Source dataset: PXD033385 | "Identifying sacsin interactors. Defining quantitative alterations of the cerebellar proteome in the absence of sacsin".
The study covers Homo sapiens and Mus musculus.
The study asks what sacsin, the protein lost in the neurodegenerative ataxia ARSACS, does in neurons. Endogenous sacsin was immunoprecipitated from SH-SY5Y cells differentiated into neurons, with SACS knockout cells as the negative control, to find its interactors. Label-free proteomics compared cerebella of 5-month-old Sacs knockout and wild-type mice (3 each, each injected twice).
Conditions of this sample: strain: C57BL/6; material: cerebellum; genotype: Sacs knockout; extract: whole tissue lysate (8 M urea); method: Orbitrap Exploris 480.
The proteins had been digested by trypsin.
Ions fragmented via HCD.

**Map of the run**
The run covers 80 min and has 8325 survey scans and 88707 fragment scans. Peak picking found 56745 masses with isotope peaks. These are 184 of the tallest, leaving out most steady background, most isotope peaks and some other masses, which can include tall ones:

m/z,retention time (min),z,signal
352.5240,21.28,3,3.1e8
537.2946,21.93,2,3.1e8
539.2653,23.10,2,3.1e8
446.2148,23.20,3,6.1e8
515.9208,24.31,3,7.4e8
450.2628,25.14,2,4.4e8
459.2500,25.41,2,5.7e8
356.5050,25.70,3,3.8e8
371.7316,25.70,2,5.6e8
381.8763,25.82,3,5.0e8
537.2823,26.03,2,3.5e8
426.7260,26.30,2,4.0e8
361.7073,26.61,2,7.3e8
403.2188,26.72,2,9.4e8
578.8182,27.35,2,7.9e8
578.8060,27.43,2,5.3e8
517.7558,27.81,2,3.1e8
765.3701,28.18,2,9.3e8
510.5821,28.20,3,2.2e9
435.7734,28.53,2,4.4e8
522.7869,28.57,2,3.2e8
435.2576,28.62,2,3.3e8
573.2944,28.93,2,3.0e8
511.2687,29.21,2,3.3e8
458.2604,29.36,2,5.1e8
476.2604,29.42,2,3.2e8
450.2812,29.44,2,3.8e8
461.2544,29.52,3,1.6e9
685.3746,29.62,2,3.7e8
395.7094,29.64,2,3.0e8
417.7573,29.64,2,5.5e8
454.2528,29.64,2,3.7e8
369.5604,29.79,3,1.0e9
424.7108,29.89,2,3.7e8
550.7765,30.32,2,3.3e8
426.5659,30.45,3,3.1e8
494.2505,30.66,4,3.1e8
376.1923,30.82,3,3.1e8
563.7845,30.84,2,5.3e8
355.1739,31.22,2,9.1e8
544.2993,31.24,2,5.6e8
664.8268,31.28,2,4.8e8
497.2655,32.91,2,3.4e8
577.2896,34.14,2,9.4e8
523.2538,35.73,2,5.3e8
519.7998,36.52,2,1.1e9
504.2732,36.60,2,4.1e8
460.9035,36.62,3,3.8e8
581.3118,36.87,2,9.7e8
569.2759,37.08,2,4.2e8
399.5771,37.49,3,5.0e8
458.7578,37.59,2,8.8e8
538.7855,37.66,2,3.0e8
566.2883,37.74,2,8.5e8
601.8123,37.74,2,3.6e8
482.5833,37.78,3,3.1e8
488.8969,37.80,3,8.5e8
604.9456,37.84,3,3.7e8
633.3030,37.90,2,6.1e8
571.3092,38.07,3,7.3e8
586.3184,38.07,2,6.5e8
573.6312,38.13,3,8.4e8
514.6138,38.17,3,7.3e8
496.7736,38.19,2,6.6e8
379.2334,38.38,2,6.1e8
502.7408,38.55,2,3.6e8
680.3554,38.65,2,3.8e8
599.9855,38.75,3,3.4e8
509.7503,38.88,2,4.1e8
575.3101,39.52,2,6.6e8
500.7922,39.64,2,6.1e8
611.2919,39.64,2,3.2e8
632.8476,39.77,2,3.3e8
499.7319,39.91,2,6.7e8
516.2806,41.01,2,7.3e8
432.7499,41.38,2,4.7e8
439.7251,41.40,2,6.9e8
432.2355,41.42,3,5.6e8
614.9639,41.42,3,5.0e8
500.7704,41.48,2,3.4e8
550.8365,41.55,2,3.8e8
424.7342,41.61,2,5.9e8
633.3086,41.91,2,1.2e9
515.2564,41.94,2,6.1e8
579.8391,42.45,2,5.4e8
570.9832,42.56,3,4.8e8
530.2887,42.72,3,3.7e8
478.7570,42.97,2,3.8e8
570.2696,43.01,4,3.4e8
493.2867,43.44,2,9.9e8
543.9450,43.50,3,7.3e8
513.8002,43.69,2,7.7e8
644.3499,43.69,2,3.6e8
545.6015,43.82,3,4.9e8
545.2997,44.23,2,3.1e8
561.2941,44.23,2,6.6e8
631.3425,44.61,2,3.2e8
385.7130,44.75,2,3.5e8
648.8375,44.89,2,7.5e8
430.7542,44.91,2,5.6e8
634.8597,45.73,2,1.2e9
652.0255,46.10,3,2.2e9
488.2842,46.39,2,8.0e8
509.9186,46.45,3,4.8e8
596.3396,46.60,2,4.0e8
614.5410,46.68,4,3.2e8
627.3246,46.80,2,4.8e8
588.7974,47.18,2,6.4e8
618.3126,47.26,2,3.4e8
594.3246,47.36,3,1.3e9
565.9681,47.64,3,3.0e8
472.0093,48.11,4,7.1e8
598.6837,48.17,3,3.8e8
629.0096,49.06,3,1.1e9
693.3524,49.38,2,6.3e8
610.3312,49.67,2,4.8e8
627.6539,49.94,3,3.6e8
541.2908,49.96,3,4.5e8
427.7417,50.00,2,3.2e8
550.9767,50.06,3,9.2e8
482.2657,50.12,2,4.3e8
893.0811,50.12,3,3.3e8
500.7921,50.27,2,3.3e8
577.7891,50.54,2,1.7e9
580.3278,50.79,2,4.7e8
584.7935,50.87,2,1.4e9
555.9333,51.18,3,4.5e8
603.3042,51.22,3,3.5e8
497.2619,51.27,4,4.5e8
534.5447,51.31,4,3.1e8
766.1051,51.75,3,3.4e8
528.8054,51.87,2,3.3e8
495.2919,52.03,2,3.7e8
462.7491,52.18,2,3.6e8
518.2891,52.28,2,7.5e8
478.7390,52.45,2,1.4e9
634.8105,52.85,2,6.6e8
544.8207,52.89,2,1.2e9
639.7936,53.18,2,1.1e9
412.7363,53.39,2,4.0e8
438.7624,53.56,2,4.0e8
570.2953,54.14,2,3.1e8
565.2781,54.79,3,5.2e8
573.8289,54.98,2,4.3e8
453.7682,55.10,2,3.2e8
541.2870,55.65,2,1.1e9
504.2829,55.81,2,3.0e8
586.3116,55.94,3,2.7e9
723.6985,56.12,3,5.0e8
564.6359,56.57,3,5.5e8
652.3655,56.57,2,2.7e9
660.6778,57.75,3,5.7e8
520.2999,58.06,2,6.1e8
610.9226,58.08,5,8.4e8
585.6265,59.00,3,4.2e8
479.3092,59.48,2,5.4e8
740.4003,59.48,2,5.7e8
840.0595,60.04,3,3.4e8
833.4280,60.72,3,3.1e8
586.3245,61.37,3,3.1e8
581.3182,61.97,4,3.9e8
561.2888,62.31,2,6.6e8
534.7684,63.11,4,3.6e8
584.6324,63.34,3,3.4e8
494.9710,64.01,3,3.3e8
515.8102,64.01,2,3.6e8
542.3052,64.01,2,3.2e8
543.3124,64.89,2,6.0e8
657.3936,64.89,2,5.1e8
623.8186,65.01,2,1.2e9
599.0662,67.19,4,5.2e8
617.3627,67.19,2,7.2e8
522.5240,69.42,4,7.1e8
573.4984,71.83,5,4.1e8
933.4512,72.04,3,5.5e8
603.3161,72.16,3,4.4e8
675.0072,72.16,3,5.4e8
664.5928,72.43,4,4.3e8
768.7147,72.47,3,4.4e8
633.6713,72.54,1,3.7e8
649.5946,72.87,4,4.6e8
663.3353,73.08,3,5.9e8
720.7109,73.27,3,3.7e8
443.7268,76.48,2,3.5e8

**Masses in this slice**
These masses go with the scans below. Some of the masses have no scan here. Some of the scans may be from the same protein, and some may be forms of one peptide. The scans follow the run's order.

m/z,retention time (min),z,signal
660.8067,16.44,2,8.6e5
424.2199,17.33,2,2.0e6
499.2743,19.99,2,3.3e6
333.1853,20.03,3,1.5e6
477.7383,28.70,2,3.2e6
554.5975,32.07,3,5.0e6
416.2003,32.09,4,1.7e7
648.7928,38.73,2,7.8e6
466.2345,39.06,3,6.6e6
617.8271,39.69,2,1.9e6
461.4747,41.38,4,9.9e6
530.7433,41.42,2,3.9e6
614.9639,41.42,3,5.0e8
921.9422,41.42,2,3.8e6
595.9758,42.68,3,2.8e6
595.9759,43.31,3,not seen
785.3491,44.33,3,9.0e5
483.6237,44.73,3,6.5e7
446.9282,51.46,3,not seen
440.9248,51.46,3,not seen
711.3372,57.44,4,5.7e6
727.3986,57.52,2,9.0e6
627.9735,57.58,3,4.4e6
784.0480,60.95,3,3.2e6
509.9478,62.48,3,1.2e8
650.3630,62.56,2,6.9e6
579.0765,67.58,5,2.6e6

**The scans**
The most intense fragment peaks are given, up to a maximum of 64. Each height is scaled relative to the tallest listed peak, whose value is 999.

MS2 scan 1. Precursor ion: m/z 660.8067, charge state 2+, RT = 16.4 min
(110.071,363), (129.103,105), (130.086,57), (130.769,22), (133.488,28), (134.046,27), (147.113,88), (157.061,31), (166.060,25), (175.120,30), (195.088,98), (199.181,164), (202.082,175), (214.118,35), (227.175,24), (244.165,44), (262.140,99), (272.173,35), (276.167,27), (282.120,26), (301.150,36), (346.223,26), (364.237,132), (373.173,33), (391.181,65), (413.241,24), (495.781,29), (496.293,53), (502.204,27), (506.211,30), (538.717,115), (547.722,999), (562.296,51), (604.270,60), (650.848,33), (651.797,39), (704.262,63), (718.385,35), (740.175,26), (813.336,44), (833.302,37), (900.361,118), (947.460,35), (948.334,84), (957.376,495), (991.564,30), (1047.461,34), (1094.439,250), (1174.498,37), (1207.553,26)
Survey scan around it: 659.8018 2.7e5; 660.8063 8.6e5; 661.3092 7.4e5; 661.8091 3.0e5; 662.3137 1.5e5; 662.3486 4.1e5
Peptide: IIHGSGYSDEDK (confidence 0.99)
Protein: Guanine nucleotide-binding protein G(q) subunit alpha (Gnaq, P21279)
Interpreted peaks: 110.071 is immonium H; 129.103 is y1-H2O; 130.086 is y1-NH3; 147.113 is y1; 195.088 is HG internal; 199.181 is a2; 202.082 is GSG internal; 227.175 is b2; 262.140 is y2; 282.120 is HGS internal; 346.223 is b3-H2O; 364.237 is b3; 373.173 is y3-H2O; 391.181 is y3; 506.211 is y4; 538.717 is y10-H2O(2+); 547.722 is y10(2+); 604.270 is y11(2+); 651.797 is precursor-H2O(2+); 813.336 is y7; 900.361 is y8; 957.376 is y9; 1094.439 is y10; 1174.498 is b11

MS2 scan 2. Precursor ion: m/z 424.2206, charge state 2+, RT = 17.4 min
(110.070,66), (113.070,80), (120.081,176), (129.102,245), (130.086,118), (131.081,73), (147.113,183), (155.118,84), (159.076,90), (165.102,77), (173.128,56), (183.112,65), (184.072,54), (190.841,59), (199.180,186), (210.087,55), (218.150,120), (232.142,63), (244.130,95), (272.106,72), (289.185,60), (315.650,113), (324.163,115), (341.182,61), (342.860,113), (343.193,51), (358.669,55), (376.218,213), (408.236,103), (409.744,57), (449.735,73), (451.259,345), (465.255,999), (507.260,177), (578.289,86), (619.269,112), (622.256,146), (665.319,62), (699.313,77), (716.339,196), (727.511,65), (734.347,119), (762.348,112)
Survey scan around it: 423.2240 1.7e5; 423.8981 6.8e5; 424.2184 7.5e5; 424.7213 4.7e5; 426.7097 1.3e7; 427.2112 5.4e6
Peptide: LS[Dehydrated]SAMSAAK (confidence 0.90)
Protein: Malate dehydrogenase, cytoplasmic (Mdh1, P14152)
Interpreted peaks: 129.102 is y1-H2O; 130.086 is y1-NH3; 147.113 is y1; 155.118 is a2; 165.102 is b2-H2O; 183.112 is b2; 218.150 is y2; 289.185 is y3; 324.163 is y7-H2O(2+); 341.182 is b4; 358.669 is y8-H2O(2+); 376.218 is y4; 507.260 is y5; 578.289 is y6; 665.319 is y7; 716.339 is y8-H2O; 734.347 is y8

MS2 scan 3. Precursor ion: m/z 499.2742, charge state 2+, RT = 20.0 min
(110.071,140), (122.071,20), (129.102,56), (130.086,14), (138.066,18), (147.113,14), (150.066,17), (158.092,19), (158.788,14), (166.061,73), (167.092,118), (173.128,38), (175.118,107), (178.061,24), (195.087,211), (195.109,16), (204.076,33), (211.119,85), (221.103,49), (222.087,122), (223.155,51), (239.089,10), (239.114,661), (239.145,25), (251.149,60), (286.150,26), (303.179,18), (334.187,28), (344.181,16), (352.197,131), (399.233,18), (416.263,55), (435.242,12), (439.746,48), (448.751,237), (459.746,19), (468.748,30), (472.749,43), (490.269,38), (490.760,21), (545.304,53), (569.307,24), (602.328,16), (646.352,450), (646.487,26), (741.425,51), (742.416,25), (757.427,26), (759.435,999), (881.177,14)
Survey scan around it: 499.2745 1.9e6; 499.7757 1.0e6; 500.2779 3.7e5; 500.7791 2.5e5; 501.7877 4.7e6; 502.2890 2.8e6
Peptide: THLTELQR (confidence 0.99)
Protein: 2-oxoglutarate dehydrogenase complex component E1 (Ogdh, Q60597)
Interpreted peaks: 110.071 is immonium H; 158.092 is y1-NH3; 175.118 is y1; 211.119 is a2; 221.103 is b2-H2O; 223.155 is HL-CO internal; 239.114 is b2; 251.149 is HL internal; 286.150 is y2-NH3; 303.179 is y2; 334.187 is b3-H2O; 344.181 is LTE internal; 352.197 is b3; 399.233 is y3-NH3; 416.263 is y3; 439.746 is y7-H2O(2+); 448.751 is y7(2+); 490.269 is precursor-H2O(2+); 490.760 is precursor-NH3(2+); 545.304 is y4; 646.352 is y5; 741.425 is y6-H2O; 759.435 is y6

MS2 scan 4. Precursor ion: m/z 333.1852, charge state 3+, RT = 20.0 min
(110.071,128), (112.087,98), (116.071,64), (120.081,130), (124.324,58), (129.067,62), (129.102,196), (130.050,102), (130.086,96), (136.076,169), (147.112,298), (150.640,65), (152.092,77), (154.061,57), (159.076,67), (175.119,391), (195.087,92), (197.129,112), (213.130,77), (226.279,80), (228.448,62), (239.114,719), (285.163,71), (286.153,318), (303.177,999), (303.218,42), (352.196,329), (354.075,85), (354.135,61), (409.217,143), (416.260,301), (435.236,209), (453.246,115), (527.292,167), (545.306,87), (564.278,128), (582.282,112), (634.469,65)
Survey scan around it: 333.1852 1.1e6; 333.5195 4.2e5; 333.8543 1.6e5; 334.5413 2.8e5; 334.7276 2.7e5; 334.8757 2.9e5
The same neutral mass as scan 3, at another charge and at about the same time. Shared peaks include scan 3's b2, b3, y1, y2, y3 and y4.
Peptide: THLTELQR (confidence 0.99)
Protein: 2-oxoglutarate dehydrogenase complex component E1 (Ogdh, Q60597)
Interpreted peaks: 110.071 is immonium H; 112.087 is immonium R-NH3; 152.092 is y2(2+); 175.119 is y1; 239.114 is b2; 285.163 is y2-H2O; 286.153 is y2-NH3; 303.177 is y2; 352.196 is b3; 416.260 is y3; 435.236 is b4-H2O; 453.246 is b4; 527.292 is y4-H2O; 545.306 is y4; 564.278 is b5-H2O; 582.282 is b5

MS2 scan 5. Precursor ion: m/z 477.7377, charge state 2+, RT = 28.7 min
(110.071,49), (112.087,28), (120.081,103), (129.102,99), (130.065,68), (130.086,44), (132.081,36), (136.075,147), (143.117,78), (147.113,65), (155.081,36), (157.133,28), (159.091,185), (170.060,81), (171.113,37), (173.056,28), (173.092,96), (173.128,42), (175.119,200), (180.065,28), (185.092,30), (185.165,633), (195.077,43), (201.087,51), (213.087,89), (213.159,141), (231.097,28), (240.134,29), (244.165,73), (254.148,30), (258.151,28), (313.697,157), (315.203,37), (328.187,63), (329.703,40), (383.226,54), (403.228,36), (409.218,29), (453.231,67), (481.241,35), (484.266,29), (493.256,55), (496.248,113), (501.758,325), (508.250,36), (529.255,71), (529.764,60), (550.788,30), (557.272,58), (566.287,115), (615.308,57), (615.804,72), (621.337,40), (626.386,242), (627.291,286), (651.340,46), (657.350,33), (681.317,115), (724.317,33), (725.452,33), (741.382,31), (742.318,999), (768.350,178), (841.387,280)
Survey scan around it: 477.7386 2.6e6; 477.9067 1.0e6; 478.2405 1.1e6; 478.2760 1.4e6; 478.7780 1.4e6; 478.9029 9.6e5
Peptide: IVDMSYAR (confidence 0.99)
Protein: Prostaglandin reductase-3 (Ptgr3, Q8BGC4)
Interpreted peaks: 112.087 is immonium R-NH3; 136.075 is immonium Y; 175.119 is y1; 185.165 is a2; 213.159 is b2; 328.187 is b3; 409.218 is y3; 496.248 is y4; 627.291 is y5; 742.318 is y6; 841.387 is y7

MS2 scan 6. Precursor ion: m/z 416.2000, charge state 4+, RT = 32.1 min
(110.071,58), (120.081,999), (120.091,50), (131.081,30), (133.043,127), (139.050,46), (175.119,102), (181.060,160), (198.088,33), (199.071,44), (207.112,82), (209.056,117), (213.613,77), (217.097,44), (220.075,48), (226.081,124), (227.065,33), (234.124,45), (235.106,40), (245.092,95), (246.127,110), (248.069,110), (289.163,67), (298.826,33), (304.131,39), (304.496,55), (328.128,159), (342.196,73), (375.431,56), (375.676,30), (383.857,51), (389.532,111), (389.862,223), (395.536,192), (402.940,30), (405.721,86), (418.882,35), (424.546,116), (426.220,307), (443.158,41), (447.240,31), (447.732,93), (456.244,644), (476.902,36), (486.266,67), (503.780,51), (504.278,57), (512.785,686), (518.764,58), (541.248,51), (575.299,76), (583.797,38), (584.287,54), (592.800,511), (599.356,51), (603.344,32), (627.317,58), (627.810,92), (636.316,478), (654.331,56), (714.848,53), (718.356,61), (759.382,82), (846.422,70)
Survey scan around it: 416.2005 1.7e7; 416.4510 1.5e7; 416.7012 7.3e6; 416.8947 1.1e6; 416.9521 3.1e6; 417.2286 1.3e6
Peptide: ENFSC[Carbamidomethyl]LTRLDHNR (confidence 0.99)
Protein: Malate dehydrogenase, cytoplasmic (Mdh1, P14152)
Interpreted peaks: 110.071 is immonium H; 120.081 is immonium F; 133.043 is immonium C(cam); 175.119 is y1; 207.112 is FS-CO internal; 213.613 is y3(2+); 217.097 is FS-H2O internal; 220.075 is SC[Carbamidomethyl]-CO internal; 226.081 is b2-H2O; 227.065 is b2-NH3; 235.106 is FS internal; 248.069 is SC[Carbamidomethyl] internal; 289.163 is y2; 304.496 is y7(3+); 342.196 is y8(3+); 395.536 is y9(3+); 405.721 is y6(2+); 424.546 is y10(3+); 426.220 is y3; 447.240 is y7-H2O(2+); 447.732 is y7-NH3(2+); 456.244 is y7(2+); 486.266 is TRLD internal; 503.780 is y8-H2O(2+); 504.278 is y8-H2O(2+) isotope; 512.785 is y8(2+); 541.248 is y4; 583.797 is y9-H2O(2+); 584.287 is y9-NH3(2+); 592.800 is y9(2+); 627.317 is y10-H2O(2+); 636.316 is y10(2+); 654.331 is y5

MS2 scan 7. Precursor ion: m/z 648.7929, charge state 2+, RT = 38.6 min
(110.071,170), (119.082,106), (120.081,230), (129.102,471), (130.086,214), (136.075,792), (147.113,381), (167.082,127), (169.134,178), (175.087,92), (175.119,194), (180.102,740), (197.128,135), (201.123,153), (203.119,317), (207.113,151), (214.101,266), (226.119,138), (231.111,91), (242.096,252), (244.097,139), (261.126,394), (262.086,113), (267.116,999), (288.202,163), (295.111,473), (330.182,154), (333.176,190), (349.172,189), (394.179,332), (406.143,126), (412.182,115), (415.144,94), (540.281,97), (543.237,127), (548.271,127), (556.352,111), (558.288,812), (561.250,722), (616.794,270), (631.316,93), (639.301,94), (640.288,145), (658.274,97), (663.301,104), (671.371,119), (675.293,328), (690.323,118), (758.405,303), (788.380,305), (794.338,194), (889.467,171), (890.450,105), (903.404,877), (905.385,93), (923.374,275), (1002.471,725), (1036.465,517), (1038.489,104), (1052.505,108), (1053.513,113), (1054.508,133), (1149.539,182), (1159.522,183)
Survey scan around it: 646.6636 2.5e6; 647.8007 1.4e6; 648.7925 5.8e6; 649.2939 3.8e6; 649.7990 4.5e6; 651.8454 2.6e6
Peptide: M[Oxidation]FVDLNPDSDK (confidence 0.99)
Protein: Guanine nucleotide-binding protein G(q) subunit alpha (Gnaq, P21279) (or a close relative)
Interpreted peaks: 120.081 is immonium F; 129.102 is y1-H2O; 130.086 is y1-NH3; 147.113 is y1; 231.111 is b2-CH4SO; 267.116 is a2; 295.111 is b2; 330.182 is b3-CH4SO; 349.172 is y3; 394.179 is b3; 415.144 is PDSD internal; 543.237 is y5-H2O; 558.288 is b5-CH4SO; 561.250 is y5; 616.794 is precursor-CH4SO(2+); 675.293 is y6; 788.380 is y7; 903.404 is y8; 1002.471 is y9; 1149.539 is y10

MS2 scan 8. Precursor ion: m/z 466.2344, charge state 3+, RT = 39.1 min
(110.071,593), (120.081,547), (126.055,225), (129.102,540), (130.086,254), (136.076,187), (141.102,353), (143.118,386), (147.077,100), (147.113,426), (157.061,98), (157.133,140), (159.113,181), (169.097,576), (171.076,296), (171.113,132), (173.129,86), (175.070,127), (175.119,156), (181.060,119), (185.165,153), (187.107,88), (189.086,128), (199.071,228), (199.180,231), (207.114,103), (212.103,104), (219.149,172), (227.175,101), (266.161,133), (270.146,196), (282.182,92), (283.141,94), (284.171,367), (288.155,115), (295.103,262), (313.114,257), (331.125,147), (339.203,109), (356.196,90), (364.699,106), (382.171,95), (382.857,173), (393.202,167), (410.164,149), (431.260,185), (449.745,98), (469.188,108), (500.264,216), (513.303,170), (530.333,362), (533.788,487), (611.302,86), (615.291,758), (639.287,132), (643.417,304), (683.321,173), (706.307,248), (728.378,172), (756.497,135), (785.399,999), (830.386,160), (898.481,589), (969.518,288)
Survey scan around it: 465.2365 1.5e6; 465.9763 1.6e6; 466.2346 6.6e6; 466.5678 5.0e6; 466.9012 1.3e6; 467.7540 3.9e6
Peptide: ESNPALGIDCLHK (confidence 0.99)
Protein: T-complex protein 1 subunit epsilon (Cct5, P80316)
Interpreted peaks: 110.071 is immonium H; 129.102 is y1-H2O; 130.086 is y1-NH3; 141.102 is PA-CO internal; 143.118 is LG-CO internal; 147.113 is y1; 169.097 is PA internal; 171.113 is LG internal; 189.086 is a2; 199.071 is b2-H2O; 212.103 is NP internal; 266.161 is y2-H2O; 282.182 is PAL internal; 283.141 is NPA internal; 284.171 is y2; 313.114 is b3-H2O; 331.125 is b3; 339.203 is PALG internal; 356.196 is y10(3+); 393.202 is y7(2+); 410.164 is b4-H2O; 449.745 is y8(2+); 469.188 is DCLH internal; 500.264 is y4; 533.788 is y10(2+); 615.291 is y5; 728.378 is y6; 785.399 is y7; 898.481 is y8; 969.518 is y9

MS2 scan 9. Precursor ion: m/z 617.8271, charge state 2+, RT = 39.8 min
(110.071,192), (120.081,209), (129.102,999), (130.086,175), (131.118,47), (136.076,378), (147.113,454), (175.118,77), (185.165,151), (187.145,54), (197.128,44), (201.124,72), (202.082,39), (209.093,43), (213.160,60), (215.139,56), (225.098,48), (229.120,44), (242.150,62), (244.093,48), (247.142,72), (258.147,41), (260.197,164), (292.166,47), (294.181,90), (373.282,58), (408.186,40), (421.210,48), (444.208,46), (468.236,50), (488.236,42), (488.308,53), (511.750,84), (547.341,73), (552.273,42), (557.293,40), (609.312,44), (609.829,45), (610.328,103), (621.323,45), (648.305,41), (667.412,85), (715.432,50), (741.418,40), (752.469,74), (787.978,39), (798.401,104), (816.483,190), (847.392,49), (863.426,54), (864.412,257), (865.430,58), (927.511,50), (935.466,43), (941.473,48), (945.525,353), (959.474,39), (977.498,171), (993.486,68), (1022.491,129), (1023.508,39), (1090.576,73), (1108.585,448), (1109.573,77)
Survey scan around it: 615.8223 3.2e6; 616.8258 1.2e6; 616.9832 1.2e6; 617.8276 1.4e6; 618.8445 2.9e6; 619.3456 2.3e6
Peptide: LVSHFVEEFK (confidence 0.99)
Protein: Heat shock 70 kDa protein 1A (Hspa1a, Q61696) (or a close relative)
Interpreted peaks: 110.071 is immonium H; 120.081 is immonium F; 129.102 is y1-H2O; 130.086 is y1-NH3; 147.113 is y1; 185.165 is a2; 213.160 is b2; 294.181 is y2; 468.236 is y7(2+); 511.750 is y8(2+); 552.273 is y4; 609.312 is precursor-NH3(2+); 798.401 is y6; 935.466 is y7; 941.473 is b8; 1022.491 is y8

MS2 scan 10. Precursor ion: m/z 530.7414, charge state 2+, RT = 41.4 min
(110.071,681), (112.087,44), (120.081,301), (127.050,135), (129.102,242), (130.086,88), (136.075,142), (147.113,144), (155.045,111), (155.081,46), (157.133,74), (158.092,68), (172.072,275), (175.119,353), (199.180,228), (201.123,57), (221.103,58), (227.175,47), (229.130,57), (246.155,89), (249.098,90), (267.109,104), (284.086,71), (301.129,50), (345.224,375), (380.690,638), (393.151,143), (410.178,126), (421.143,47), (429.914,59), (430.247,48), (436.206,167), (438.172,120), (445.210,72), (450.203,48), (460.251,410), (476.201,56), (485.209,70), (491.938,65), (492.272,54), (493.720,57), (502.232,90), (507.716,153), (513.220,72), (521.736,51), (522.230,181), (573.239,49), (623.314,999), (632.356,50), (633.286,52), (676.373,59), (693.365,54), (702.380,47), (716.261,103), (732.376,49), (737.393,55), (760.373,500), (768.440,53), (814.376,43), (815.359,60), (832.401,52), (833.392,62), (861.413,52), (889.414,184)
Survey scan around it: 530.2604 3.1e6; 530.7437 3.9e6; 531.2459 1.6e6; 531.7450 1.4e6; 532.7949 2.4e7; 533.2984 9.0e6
Peptide: GNEHYDVAR (confidence 0.99)
Protein: ATP synthase F(1) complex catalytic subunit beta, mitochondrial (Atp5f1b, P56480)
Interpreted peaks: 110.071 is immonium H; 112.087 is immonium R-NH3; 136.075 is immonium Y; 155.045 is b2-NH3; 158.092 is y1-NH3; 172.072 is b2; 175.119 is y1; 229.130 is y2-NH3; 246.155 is y2; 249.098 is EH-H2O internal; 267.109 is EH internal; 284.086 is b3-NH3; 301.129 is HY internal; 345.224 is y3; 380.690 is y6(2+); 410.178 is a4; 421.143 is b4-NH3; 436.206 is y7-H2O(2+); 438.172 is b4; 445.210 is y7(2+); 460.251 is y4; 493.720 is y8-NH3(2+); 502.232 is y8(2+); 521.736 is precursor-H2O(2+); 522.230 is precursor-NH3(2+); 623.314 is y5; 716.261 is b6; 760.373 is y6; 889.414 is y7

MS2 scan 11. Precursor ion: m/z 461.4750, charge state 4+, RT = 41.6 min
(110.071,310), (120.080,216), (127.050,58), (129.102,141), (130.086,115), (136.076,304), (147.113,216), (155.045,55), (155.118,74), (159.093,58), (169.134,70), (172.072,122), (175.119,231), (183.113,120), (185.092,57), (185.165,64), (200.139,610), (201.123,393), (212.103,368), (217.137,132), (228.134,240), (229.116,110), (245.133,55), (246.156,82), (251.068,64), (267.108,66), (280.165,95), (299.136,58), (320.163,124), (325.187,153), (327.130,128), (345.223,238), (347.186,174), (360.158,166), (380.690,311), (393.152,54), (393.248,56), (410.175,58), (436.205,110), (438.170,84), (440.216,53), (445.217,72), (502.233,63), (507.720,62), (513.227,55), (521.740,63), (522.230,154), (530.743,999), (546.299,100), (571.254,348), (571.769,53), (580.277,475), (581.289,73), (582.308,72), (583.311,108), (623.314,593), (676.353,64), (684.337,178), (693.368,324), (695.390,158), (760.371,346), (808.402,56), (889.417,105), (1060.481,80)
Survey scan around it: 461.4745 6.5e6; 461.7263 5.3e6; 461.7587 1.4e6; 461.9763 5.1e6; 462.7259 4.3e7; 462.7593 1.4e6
Against scan 10, the neutral mass is about 782.40 Da heavier. Recurring here: scan 10's y1, y2, y3, y5, y6, y6(2+), y7 and y8(2+).
Peptide: IMDPNIVGNEHYDVAR (confidence 0.99)
Protein: ATP synthase F(1) complex catalytic subunit beta, mitochondrial (Atp5f1b, P56480)
Interpreted peaks: 110.071 is immonium H; 136.076 is immonium Y; 172.072 is GN internal; 175.119 is y1; 200.139 is NI-CO internal; 212.103 is PN internal; 217.137 is a2; 228.134 is NI internal; 245.133 is b2; 246.156 is y2; 267.108 is EH internal; 325.187 is PNI internal; 327.130 is DPN internal; 345.223 is y3; 360.158 is b3; 380.690 is y6(2+); 436.205 is y7-H2O(2+); 438.170 is GNEH internal; 440.216 is DPNI internal; 502.233 is y8(2+); 521.740 is y9-H2O(2+); 522.230 is y9-NH3(2+); 530.743 is y9(2+); 571.254 is b5; 571.769 is y10-NH3(2+); 580.277 is y10(2+); 623.314 is y5; 684.337 is b6; 760.371 is y6; 889.417 is y7; 1060.481 is y9

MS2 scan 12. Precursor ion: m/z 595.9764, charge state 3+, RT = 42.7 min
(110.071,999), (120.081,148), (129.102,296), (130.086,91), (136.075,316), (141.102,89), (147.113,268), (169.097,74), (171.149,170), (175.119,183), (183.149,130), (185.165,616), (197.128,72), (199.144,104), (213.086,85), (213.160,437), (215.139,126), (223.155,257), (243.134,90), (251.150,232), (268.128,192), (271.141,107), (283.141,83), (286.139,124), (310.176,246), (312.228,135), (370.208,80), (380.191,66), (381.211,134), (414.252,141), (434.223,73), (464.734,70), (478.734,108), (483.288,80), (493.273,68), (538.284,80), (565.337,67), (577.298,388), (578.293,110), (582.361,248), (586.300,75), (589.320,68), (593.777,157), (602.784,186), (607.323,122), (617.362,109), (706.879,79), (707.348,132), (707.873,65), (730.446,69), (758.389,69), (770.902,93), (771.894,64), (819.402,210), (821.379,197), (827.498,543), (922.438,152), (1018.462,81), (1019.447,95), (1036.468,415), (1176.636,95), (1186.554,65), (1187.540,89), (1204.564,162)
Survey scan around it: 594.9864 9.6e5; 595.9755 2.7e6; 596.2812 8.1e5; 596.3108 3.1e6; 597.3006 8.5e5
Peptide: VIVVGNPANTNC[Carbamidomethyl]LTAS[Formyl]K (confidence 0.60); alternatively VIVVGNPANTNC[Carbamidomethyl]LT[Formyl]ASK (confidence 0.25)
Protein: Malate dehydrogenase, cytoplasmic (Mdh1, P14152)
Interpreted peaks (first sequence): 129.102 is y1-H2O; 130.086 is y1-NH3; 147.113 is y1; 185.165 is a2; 213.160 is b2; 271.141 is VGN internal; 283.141 is NPA internal; 312.228 is b3; 370.208 is VVGN internal; 434.223 is y4; 565.337 is b6-NH3; 582.361 is b6; 593.777 is y11-H2O(2+); 602.784 is y11(2+); 707.348 is y6; 821.379 is y7; 922.438 is y8; 1018.462 is y9-H2O; 1019.447 is y9-NH3; 1036.468 is y9; 1186.554 is y11-H2O; 1187.540 is y11-NH3; 1204.564 is y11

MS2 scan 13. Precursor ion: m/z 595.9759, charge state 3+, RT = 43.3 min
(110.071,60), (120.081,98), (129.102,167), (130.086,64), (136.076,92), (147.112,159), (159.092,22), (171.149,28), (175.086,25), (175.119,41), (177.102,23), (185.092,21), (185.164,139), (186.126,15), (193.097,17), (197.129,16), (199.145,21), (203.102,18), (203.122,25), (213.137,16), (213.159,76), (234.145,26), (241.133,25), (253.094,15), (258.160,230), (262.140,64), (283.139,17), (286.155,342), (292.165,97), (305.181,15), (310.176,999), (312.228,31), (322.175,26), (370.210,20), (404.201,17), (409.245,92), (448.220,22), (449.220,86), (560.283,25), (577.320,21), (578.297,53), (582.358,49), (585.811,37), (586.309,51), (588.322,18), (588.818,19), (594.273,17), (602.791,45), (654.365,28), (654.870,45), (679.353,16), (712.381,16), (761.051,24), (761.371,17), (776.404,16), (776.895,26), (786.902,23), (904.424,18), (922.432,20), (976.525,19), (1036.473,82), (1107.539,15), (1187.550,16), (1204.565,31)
Peptide: VIVVGNPANT[Formyl]NC[Carbamidomethyl]LTASK (confidence 0.70); alternatively VIVVGNPANTNC[Carbamidomethyl]LT[Formyl]ASK (confidence 0.15)
Protein: Malate dehydrogenase, cytoplasmic (Mdh1, P14152)
Interpreted peaks (first sequence): 129.102 is y1-H2O; 130.086 is y1-NH3; 147.112 is y1; 185.164 is a2; 213.159 is b2; 234.145 is y2; 283.139 is NPA internal; 305.181 is y3; 312.228 is b3; 370.210 is VVGN internal; 582.358 is b6; 594.273 is y11-NH3(2+); 602.791 is y11(2+); 679.353 is y6; 904.424 is y8-H2O; 922.432 is y8; 976.525 is b10-NH3; 1036.473 is y9; 1187.550 is y11-NH3; 1204.565 is y11

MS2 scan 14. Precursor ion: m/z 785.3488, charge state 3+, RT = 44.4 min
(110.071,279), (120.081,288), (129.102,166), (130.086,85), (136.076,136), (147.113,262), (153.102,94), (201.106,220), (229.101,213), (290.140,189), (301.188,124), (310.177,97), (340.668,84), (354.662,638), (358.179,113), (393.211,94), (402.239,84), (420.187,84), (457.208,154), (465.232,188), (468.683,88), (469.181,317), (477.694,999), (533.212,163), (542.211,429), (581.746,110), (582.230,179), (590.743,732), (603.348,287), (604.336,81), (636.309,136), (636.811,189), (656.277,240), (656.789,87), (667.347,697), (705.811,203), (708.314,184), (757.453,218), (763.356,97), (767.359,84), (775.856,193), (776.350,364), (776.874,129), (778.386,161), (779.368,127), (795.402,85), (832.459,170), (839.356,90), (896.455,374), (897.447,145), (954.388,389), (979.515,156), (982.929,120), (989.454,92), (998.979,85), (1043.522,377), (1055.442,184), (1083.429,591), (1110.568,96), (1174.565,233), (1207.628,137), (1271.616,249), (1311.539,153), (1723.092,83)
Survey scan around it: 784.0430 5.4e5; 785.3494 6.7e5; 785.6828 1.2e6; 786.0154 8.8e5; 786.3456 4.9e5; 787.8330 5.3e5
Peptide: RNGHNEMDEPMFTQPLM[Oxidation]YK (confidence 0.99)
Protein: 2-oxoglutarate dehydrogenase complex component E1 (Ogdh, Q60597)
Interpreted peaks: 110.071 is immonium H; 120.081 is immonium F; 129.102 is y1-H2O; 130.086 is y1-NH3; 136.076 is immonium Y; 147.113 is y1; 201.106 is PM-CO internal; 229.101 is PM internal; 290.140 is b5(2+); 310.177 is y2; 354.662 is b6(2+); 358.179 is PLM[Oxidation] internal; 393.211 is y3-CH4SO; 420.187 is b7(2+); 457.208 is y3; 465.232 is b4; 468.683 is b8-H2O(2+); 469.181 is b8-NH3(2+); 477.694 is b8(2+); 533.212 is b9-H2O(2+); 542.211 is b9(2+); 581.746 is b10-H2O(2+); 582.230 is b10-NH3(2+); 590.743 is b10(2+); 603.348 is y5-CH4SO; 636.309 is y10(2+); 636.811 is y10(2+) isotope; 667.347 is y5; 708.314 is b6; 778.386 is y6-NH3; 795.402 is y6; 832.459 is y7-CH4SO; 839.356 is b7; 896.455 is y7; 954.388 is b8; 1043.522 is y8; 1083.429 is b9; 1110.568 is y9-CH4SO; 1174.565 is y9; 1271.616 is y10

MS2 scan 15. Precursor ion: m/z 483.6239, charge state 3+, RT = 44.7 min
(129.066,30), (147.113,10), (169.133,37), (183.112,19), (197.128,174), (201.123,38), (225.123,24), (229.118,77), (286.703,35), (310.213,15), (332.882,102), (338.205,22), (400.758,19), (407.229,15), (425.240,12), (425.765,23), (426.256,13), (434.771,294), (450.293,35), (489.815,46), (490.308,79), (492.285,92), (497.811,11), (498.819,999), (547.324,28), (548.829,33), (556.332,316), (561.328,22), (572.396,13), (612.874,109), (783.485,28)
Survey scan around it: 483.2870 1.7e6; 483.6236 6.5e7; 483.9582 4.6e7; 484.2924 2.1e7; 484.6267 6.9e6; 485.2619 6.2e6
Peptide: [Glu->pyro-Glu]-EIIDPVLDRIRK (confidence 0.75)
Protein: Tubulin alpha-4A chain (Tuba4a, P68368), if the peptide is right
Interpreted peaks: 147.113 is y1; 197.128 is a2; 201.123 is ID-CO internal; 225.123 is b2; 229.118 is ID internal; 286.703 is y4(2+); 310.213 is a3; 338.205 is b3; 400.758 is y6(2+); 425.240 is IDPV internal; 450.293 is y7(2+); 489.815 is y8-H2O(2+); 490.308 is y8-NH3(2+); 498.819 is y8(2+); 547.324 is y9-H2O(2+); 556.332 is y9(2+); 572.396 is y4; 612.874 is y10(2+); 783.485 is y6-NH3

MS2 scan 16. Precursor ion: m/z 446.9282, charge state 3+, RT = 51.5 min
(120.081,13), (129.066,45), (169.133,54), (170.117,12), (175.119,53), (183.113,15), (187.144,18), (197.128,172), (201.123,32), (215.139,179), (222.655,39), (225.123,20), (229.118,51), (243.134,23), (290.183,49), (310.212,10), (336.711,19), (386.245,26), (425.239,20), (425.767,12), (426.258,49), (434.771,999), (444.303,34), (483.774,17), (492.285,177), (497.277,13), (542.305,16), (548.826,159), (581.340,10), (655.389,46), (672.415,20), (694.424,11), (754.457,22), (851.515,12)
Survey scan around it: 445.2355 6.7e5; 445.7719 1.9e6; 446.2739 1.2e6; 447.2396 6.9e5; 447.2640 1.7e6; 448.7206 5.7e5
Peptide: EIIDPVLDRIR (confidence 0.99)
Protein: Tubulin alpha-4A chain (Tuba4a, P68368)
Interpreted peaks: 169.133 is PV-CO internal; 175.119 is y1; 197.128 is PV internal; 201.123 is ID-CO internal; 215.139 is a2; 222.655 is y3(2+); 225.123 is b2-H2O; 229.118 is ID internal; 243.134 is b2; 310.212 is PVL internal; 336.711 is y5(2+); 386.245 is y6(2+); 425.239 is IDPV internal; 425.767 is y7-H2O(2+); 426.258 is y7-NH3(2+); 434.771 is y7(2+); 444.303 is y3; 483.774 is y8-NH3(2+); 492.285 is y8(2+); 542.305 is y4-NH3; 548.826 is y9(2+); 581.340 is PVLDR internal; 655.389 is y5-NH3; 672.415 is y5; 694.424 is PVLDRI internal; 754.457 is y6-NH3; 851.515 is y7-NH3

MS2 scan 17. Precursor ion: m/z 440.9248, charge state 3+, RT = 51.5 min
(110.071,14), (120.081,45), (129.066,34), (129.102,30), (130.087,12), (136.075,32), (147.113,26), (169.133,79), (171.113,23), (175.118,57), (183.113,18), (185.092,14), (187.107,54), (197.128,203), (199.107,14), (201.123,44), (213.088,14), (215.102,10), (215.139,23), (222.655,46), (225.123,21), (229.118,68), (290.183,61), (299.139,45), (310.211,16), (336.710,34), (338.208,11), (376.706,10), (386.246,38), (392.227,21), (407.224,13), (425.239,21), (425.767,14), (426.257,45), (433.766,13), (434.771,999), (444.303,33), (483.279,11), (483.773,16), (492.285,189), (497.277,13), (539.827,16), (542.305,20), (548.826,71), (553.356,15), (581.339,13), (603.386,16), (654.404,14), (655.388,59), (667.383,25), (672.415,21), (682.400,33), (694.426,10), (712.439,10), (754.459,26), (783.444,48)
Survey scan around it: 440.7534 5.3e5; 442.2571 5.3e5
Against scan 16, the neutral mass is about 18.01 Da lighter. Recurring here: that scan's y3, y3(2+), y5, y5(2+), y6(2+), y7(2+), y8(2+) and y9(2+). Shifted by that mass: scan 16's b2 to 225.123.
Peptide: [Glu->pyro-Glu]-EIIDPVLDRIR (confidence 0.75)
Protein: Tubulin alpha-4A chain (Tuba4a, P68368), if the peptide is right
Interpreted peaks: 175.118 is y1; 185.092 is DP-CO internal; 197.128 is a2; 201.123 is ID-CO internal; 213.088 is DP internal; 222.655 is y3(2+); 225.123 is b2; 229.118 is ID internal; 310.211 is a3; 336.710 is y5(2+); 338.208 is b3; 386.246 is y6(2+); 425.239 is IDPV internal; 425.767 is y7-H2O(2+); 426.257 is y7-NH3(2+); 434.771 is y7(2+); 444.303 is y3; 483.279 is y8-H2O(2+); 483.773 is y8-NH3(2+); 492.285 is y8(2+); 542.305 is y4-NH3; 548.826 is y9(2+); 581.339 is PVLDR internal; 654.404 is y5-H2O; 655.388 is y5-NH3; 672.415 is y5; 694.426 is PVLDRI internal; 754.459 is y6-NH3

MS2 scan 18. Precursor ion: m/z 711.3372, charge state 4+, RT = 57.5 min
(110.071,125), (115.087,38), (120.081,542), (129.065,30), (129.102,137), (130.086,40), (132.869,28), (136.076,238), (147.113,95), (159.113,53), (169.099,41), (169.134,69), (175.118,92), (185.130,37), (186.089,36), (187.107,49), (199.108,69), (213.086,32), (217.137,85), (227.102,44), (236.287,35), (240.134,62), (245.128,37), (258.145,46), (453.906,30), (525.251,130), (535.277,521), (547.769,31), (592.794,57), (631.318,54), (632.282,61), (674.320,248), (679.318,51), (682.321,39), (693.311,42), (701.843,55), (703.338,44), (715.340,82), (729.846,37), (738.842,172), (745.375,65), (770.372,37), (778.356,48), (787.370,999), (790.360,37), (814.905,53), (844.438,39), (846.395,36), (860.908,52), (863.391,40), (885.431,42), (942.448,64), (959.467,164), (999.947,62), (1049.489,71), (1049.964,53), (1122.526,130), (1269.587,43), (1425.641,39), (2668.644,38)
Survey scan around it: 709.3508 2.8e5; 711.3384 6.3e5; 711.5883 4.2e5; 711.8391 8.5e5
Peptide: IMYSHLVDYFPEYDGPQRDAQAAR (confidence 0.99)
Protein: Guanine nucleotide-binding protein G(q) subunit alpha (Gnaq, P21279)
Interpreted peaks: 110.071 is immonium H; 120.081 is immonium F; 136.076 is immonium Y; 175.118 is y1; 199.108 is PE-CO internal; 217.137 is a2; 227.102 is PE internal; 245.128 is b2; 525.251 is y14(3+); 535.277 is y10(2+); 592.794 is y11(2+); 631.318 is y6; 632.282 is b5; 674.320 is y12(2+); 729.846 is y13-H2O(2+); 738.842 is y13(2+); 745.375 is b6; 778.356 is y14-H2O(2+); 787.370 is y14(2+); 844.438 is b7; 860.908 is y15(2+); 942.448 is y16(2+); 959.467 is b8; 999.947 is y17(2+); 1049.489 is y18(2+); 1122.526 is b9; 1269.587 is b10

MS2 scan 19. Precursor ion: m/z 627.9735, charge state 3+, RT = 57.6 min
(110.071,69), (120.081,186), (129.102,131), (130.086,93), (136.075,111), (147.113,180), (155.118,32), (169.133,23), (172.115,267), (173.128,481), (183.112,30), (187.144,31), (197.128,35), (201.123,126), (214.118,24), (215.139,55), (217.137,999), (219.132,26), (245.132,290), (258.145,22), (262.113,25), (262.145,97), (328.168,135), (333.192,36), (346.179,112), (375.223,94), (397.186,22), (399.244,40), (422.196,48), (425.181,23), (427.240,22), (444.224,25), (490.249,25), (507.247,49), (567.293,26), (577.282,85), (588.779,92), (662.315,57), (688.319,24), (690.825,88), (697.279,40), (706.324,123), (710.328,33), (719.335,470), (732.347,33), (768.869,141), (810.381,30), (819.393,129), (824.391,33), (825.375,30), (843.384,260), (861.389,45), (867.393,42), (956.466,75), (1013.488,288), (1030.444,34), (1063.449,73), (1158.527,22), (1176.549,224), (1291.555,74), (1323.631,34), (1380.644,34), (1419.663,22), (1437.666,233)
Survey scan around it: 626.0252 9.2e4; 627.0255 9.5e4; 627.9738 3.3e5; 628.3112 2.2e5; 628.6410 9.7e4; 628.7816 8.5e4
Peptide: MLTVGGFYGLHESDLDK (confidence 0.99)
Protein: a variant or close relative of 2-oxoglutarate dehydrogenase complex component E1 (Ogdh, Q60597)
Interpreted peaks: 110.071 is immonium H; 120.081 is immonium F; 129.102 is y1-H2O; 130.086 is y1-NH3; 136.075 is immonium Y; 147.113 is y1; 173.128 is TV-CO internal; 183.112 is TV-H2O internal; 187.144 is LT-CO internal; 197.128 is LT-H2O internal; 201.123 is TV internal; 214.118 is VGG internal; 215.139 is LT internal; 217.137 is a2; 245.132 is b2; 258.145 is TVG internal; 328.168 is b3-H2O; 346.179 is b3; 375.223 is y3; 422.196 is y7(2+); 425.181 is GGFY internal; 427.240 is b4-H2O; 490.249 is y4; 507.247 is y9(2+); 577.282 is y5; 588.779 is y10(2+); 662.315 is y11(2+); 688.319 is y6-H2O; 690.825 is y12(2+); 706.324 is y6; 710.328 is y13-H2O(2+); 719.335 is y13(2+); 768.869 is y14(2+); 810.381 is y15-H2O(2+); 819.393 is y15(2+); 825.375 is y7-H2O; 843.384 is y7; 956.466 is y8; 1013.488 is y9; 1176.549 is y10; 1323.631 is y11; 1380.644 is y12; 1419.663 is y13-H2O; 1437.666 is y13

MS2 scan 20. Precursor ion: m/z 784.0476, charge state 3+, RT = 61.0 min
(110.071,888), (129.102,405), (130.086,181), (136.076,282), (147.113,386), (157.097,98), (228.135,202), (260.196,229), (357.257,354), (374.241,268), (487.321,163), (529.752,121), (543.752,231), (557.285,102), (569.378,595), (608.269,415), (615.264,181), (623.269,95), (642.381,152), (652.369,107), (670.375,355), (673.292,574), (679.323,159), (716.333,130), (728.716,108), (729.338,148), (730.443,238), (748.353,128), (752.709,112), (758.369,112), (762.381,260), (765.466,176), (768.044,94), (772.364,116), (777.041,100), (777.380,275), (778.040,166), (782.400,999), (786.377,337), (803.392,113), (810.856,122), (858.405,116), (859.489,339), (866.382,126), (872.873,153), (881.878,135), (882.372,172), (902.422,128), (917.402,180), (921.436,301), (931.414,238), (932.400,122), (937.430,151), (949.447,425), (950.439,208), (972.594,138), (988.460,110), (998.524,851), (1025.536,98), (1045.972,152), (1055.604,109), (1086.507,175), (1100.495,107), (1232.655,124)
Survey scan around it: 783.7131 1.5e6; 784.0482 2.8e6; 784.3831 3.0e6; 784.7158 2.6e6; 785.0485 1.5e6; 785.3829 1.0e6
Peptide: TREGNDLYHEM[Dioxidation]IESGVINLK (confidence 0.90)
Protein: ATP synthase F(1) complex catalytic subunit beta, mitochondrial (Atp5f1b, P56480)
Interpreted peaks: 110.071 is immonium H; 129.102 is y1-H2O; 130.086 is y1-NH3; 136.076 is immonium Y; 147.113 is y1; 260.196 is y2; 374.241 is y3; 487.321 is y4; 543.752 is b9(2+); 608.269 is b10(2+); 673.292 is b6; 730.443 is y7; 778.040 is precursor-H2O(3+); 786.377 is b7; 810.856 is b13(2+); 859.489 is y8; 931.414 is b8-H2O; 932.400 is b16(2+); 949.447 is b8; 1045.972 is b18(2+); 1086.507 is b9

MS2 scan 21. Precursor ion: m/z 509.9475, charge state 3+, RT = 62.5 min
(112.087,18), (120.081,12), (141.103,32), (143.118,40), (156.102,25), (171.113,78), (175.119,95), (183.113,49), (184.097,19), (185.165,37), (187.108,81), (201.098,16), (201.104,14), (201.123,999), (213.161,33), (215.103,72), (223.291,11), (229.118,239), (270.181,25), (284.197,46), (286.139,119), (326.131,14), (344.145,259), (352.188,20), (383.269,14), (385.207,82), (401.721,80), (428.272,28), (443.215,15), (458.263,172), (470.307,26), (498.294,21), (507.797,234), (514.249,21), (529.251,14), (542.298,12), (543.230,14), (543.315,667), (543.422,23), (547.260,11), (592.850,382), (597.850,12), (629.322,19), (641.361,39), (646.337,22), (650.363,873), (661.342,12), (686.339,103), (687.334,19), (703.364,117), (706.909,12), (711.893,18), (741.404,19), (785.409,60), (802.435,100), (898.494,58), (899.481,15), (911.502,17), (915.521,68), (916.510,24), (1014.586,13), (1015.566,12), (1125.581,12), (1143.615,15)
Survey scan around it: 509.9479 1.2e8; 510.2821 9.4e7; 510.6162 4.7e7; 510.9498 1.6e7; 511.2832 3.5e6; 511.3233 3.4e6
Peptide: DLDVAVLVGSMPRR (confidence 0.99)
Protein: Malate dehydrogenase, cytoplasmic (Mdh1, P14152)
Interpreted peaks: 112.087 is immonium R-NH3; 143.118 is VA-CO internal; 171.113 is VA internal; 175.119 is y1; 185.165 is VL-CO internal; 187.108 is DV-CO internal; 201.123 is a2; 213.161 is VL internal; 215.103 is DV internal; 229.118 is b2; 270.181 is VAV internal; 284.197 is AVL internal; 286.139 is DVA internal; 326.131 is b3-H2O; 344.145 is b3; 352.188 is y6(2+); 385.207 is DVAV internal; 401.721 is y7(2+); 428.272 is y3; 443.215 is b4; 458.263 is y8(2+); 507.797 is y9(2+); 514.249 is b5; 543.315 is y10(2+); 592.850 is y11(2+); 629.322 is y5-NH3; 641.361 is y12-H2O(2+); 650.363 is y12(2+); 686.339 is y6-NH3; 703.364 is y6; 706.909 is y13(2+); 785.409 is y7-NH3; 802.435 is y7; 898.494 is y8-NH3; 915.521 is y8; 1014.586 is y9

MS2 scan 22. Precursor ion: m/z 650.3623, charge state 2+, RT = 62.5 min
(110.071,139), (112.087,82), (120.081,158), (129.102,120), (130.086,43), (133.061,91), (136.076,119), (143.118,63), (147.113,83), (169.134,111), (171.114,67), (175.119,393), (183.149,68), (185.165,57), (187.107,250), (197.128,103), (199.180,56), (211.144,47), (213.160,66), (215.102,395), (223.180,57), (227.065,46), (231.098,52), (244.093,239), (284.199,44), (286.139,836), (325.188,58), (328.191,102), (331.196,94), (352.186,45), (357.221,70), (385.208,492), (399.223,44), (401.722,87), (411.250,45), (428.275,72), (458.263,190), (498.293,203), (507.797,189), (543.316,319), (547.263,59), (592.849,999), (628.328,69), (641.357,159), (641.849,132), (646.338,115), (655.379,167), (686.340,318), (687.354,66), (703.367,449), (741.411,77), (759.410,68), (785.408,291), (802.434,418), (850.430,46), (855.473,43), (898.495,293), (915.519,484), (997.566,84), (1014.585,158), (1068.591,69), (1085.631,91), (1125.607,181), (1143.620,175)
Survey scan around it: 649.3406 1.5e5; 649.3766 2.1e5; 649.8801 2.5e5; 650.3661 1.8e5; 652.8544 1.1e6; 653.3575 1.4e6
Relative to scan 21, this peptide measures about 228.11 Da lighter. Shared peaks include that scan's y7, y7(2+), y8, y8(2+), y9, y9(2+), y10(2+) and y11(2+). Moved by the same mass: that scan's b4 to 215.102 (b2 here), b5 to 286.139 (b3 here).
Peptide: DVAVLVGSMPRR (confidence 0.99)
Protein: Malate dehydrogenase, cytoplasmic (Mdh1, P14152)
Interpreted peaks: 112.087 is immonium R-NH3; 143.118 is VA-CO internal; 171.114 is VA internal; 175.119 is y1; 185.165 is VL-CO internal; 187.107 is a2; 213.160 is VL internal; 215.102 is b2; 284.199 is AVL internal; 286.139 is b3; 352.186 is y6(2+); 385.208 is b4; 401.722 is y7(2+); 411.250 is y3-NH3; 428.275 is y3; 458.263 is y8(2+); 498.293 is b5; 507.797 is y9(2+); 543.316 is y10(2+); 592.849 is y11(2+); 628.328 is y5-H2O; 641.357 is precursor-H2O(2+); 641.849 is precursor-NH3(2+); 686.340 is y6-NH3; 703.367 is y6; 741.411 is b8; 785.408 is y7-NH3; 802.434 is y7; 898.495 is y8-NH3; 915.519 is y8; 997.566 is y9-NH3; 1014.585 is y9; 1068.591 is y10-NH3; 1085.631 is y10; 1125.607 is b11

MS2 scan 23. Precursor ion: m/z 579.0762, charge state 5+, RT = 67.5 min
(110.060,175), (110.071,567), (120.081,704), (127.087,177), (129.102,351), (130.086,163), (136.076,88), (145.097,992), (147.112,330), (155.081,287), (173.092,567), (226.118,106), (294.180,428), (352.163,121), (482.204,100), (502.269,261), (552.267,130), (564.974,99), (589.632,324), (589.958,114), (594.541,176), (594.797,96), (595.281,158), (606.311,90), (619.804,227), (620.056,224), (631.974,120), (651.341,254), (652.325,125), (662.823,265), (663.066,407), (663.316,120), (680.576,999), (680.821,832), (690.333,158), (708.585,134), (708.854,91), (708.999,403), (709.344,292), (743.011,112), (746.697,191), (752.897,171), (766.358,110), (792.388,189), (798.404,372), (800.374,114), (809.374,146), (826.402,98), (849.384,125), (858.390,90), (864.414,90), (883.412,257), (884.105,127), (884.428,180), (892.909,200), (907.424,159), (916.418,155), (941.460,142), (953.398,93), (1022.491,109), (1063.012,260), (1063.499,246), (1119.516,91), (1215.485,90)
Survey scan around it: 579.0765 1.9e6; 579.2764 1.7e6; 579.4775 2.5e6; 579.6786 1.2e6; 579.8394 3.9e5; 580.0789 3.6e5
Compared with scan 9, the neutral mass is about 1656.70 Da heavier. The peaks in common include scan 9's y1, y2, y4, y6 and y8.
Peptide: ATAGDTHLGGEDFDNRLVSHFVEEFK (confidence 0.99)
Protein: Heat shock 70 kDa protein 1A (Hspa1a, Q61696) (or a close relative)
Interpreted peaks: 110.071 is immonium H; 120.081 is immonium F; 129.102 is y1-H2O; 130.086 is y1-NH3; 145.097 is a2; 147.112 is y1; 155.081 is b2-H2O; 173.092 is b2; 226.118 is b3-H2O; 294.180 is y2; 502.269 is y12(3+); 552.267 is y4; 589.632 is y14(3+); 651.341 is y5; 708.999 is y18(3+); 746.697 is y19(3+); 752.897 is y12(2+); 792.388 is y20(3+); 798.404 is y6; 864.414 is y22(3+); 883.412 is y23(3+); 941.460 is y15(2+); 1022.491 is y8; 1063.012 is y18(2+)

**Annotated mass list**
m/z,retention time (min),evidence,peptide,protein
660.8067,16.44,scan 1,IIHGSGYSDEDK,Gnaq
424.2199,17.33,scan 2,LS[Dehydrated]SAMSAAK,Mdh1
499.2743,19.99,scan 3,THLTELQR,Ogdh
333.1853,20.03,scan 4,THLTELQR,Ogdh
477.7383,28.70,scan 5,IVDMSYAR,Ptgr3
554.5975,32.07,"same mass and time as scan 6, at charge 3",ENFSC[Carbamidomethyl]LTRLDHNR,Mdh1
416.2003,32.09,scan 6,ENFSC[Carbamidomethyl]LTRLDHNR,Mdh1
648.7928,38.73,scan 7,M[Oxidation]FVDLNPDSDK,Gnaq (or a close relative)
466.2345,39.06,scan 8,ESNPALGIDCLHK,Cct5
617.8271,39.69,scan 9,LVSHFVEEFK,Hspa1a (or a close relative)
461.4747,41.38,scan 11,IMDPNIVGNEHYDVAR,Atp5f1b
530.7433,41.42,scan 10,GNEHYDVAR,Atp5f1b
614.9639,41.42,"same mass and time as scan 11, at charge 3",IMDPNIVGNEHYDVAR,Atp5f1b
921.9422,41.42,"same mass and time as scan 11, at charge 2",IMDPNIVGNEHYDVAR,Atp5f1b
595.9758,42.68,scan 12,VIVVGNPANTNC[Carbamidomethyl]LTAS[Formyl]K (site uncertain),Mdh1
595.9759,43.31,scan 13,VIVVGNPANT[Formyl]NC[Carbamidomethyl]LTASK (site uncertain),Mdh1
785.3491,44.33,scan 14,RNGHNEMDEPMFTQPLM[Oxidation]YK,Ogdh
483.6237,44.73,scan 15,[Glu->pyro-Glu]-EIIDPVLDRIRK (uncertain),"Tuba4a, if the peptide is right"
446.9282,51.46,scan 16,EIIDPVLDRIR,Tuba4a
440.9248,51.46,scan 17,[Glu->pyro-Glu]-EIIDPVLDRIR (uncertain),"Tuba4a, if the peptide is right"
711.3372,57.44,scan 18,IMYSHLVDYFPEYDGPQRDAQAAR,Gnaq
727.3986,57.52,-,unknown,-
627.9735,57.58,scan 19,MLTVGGFYGLHESDLDK,a variant or close relative of Ogdh
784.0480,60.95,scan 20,TREGNDLYHEM[Dioxidation]IESGVINLK,Atp5f1b
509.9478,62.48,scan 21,DLDVAVLVGSMPRR,Mdh1
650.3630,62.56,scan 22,DVAVLVGSMPRR,Mdh1
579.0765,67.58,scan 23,ATAGDTHLGGEDFDNRLVSHFVEEFK,Hspa1a (or a close relative)

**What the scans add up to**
- Scans 1, 7 and 18: 3 peptides of Guanine nucleotide-binding protein G(q) subunit alpha (Gnaq, P21279). These scans cover residues 61-72, 283-306 and 312-322 of its 359 residues. 1 of the peptides could also come from a close relative.
- Scans 2, 6, 12, 13, 21 and 22: 5 peptides of Malate dehydrogenase, cytoplasmic (Mdh1, P14152). These scans cover residues 80-93, 126-142, 150-162 and 240-248 of its 334 residues.
- Scans 3, 4, 14 and 19: 3 peptides of 2-oxoglutarate dehydrogenase complex component E1 (Ogdh, Q60597) or of its close relatives.
- Scans 9 and 23: 2 peptides of Heat shock 70 kDa protein 1A (Hspa1a, Q61696). These scans cover residues 221-246 of its 641 residues. Each could also come from a close relative.
- Scans 10, 11 and 20: 3 peptides of ATP synthase F(1) complex catalytic subunit beta, mitochondrial (Atp5f1b, P56480). These scans cover residues 240-259 and 407-422 of its 529 residues.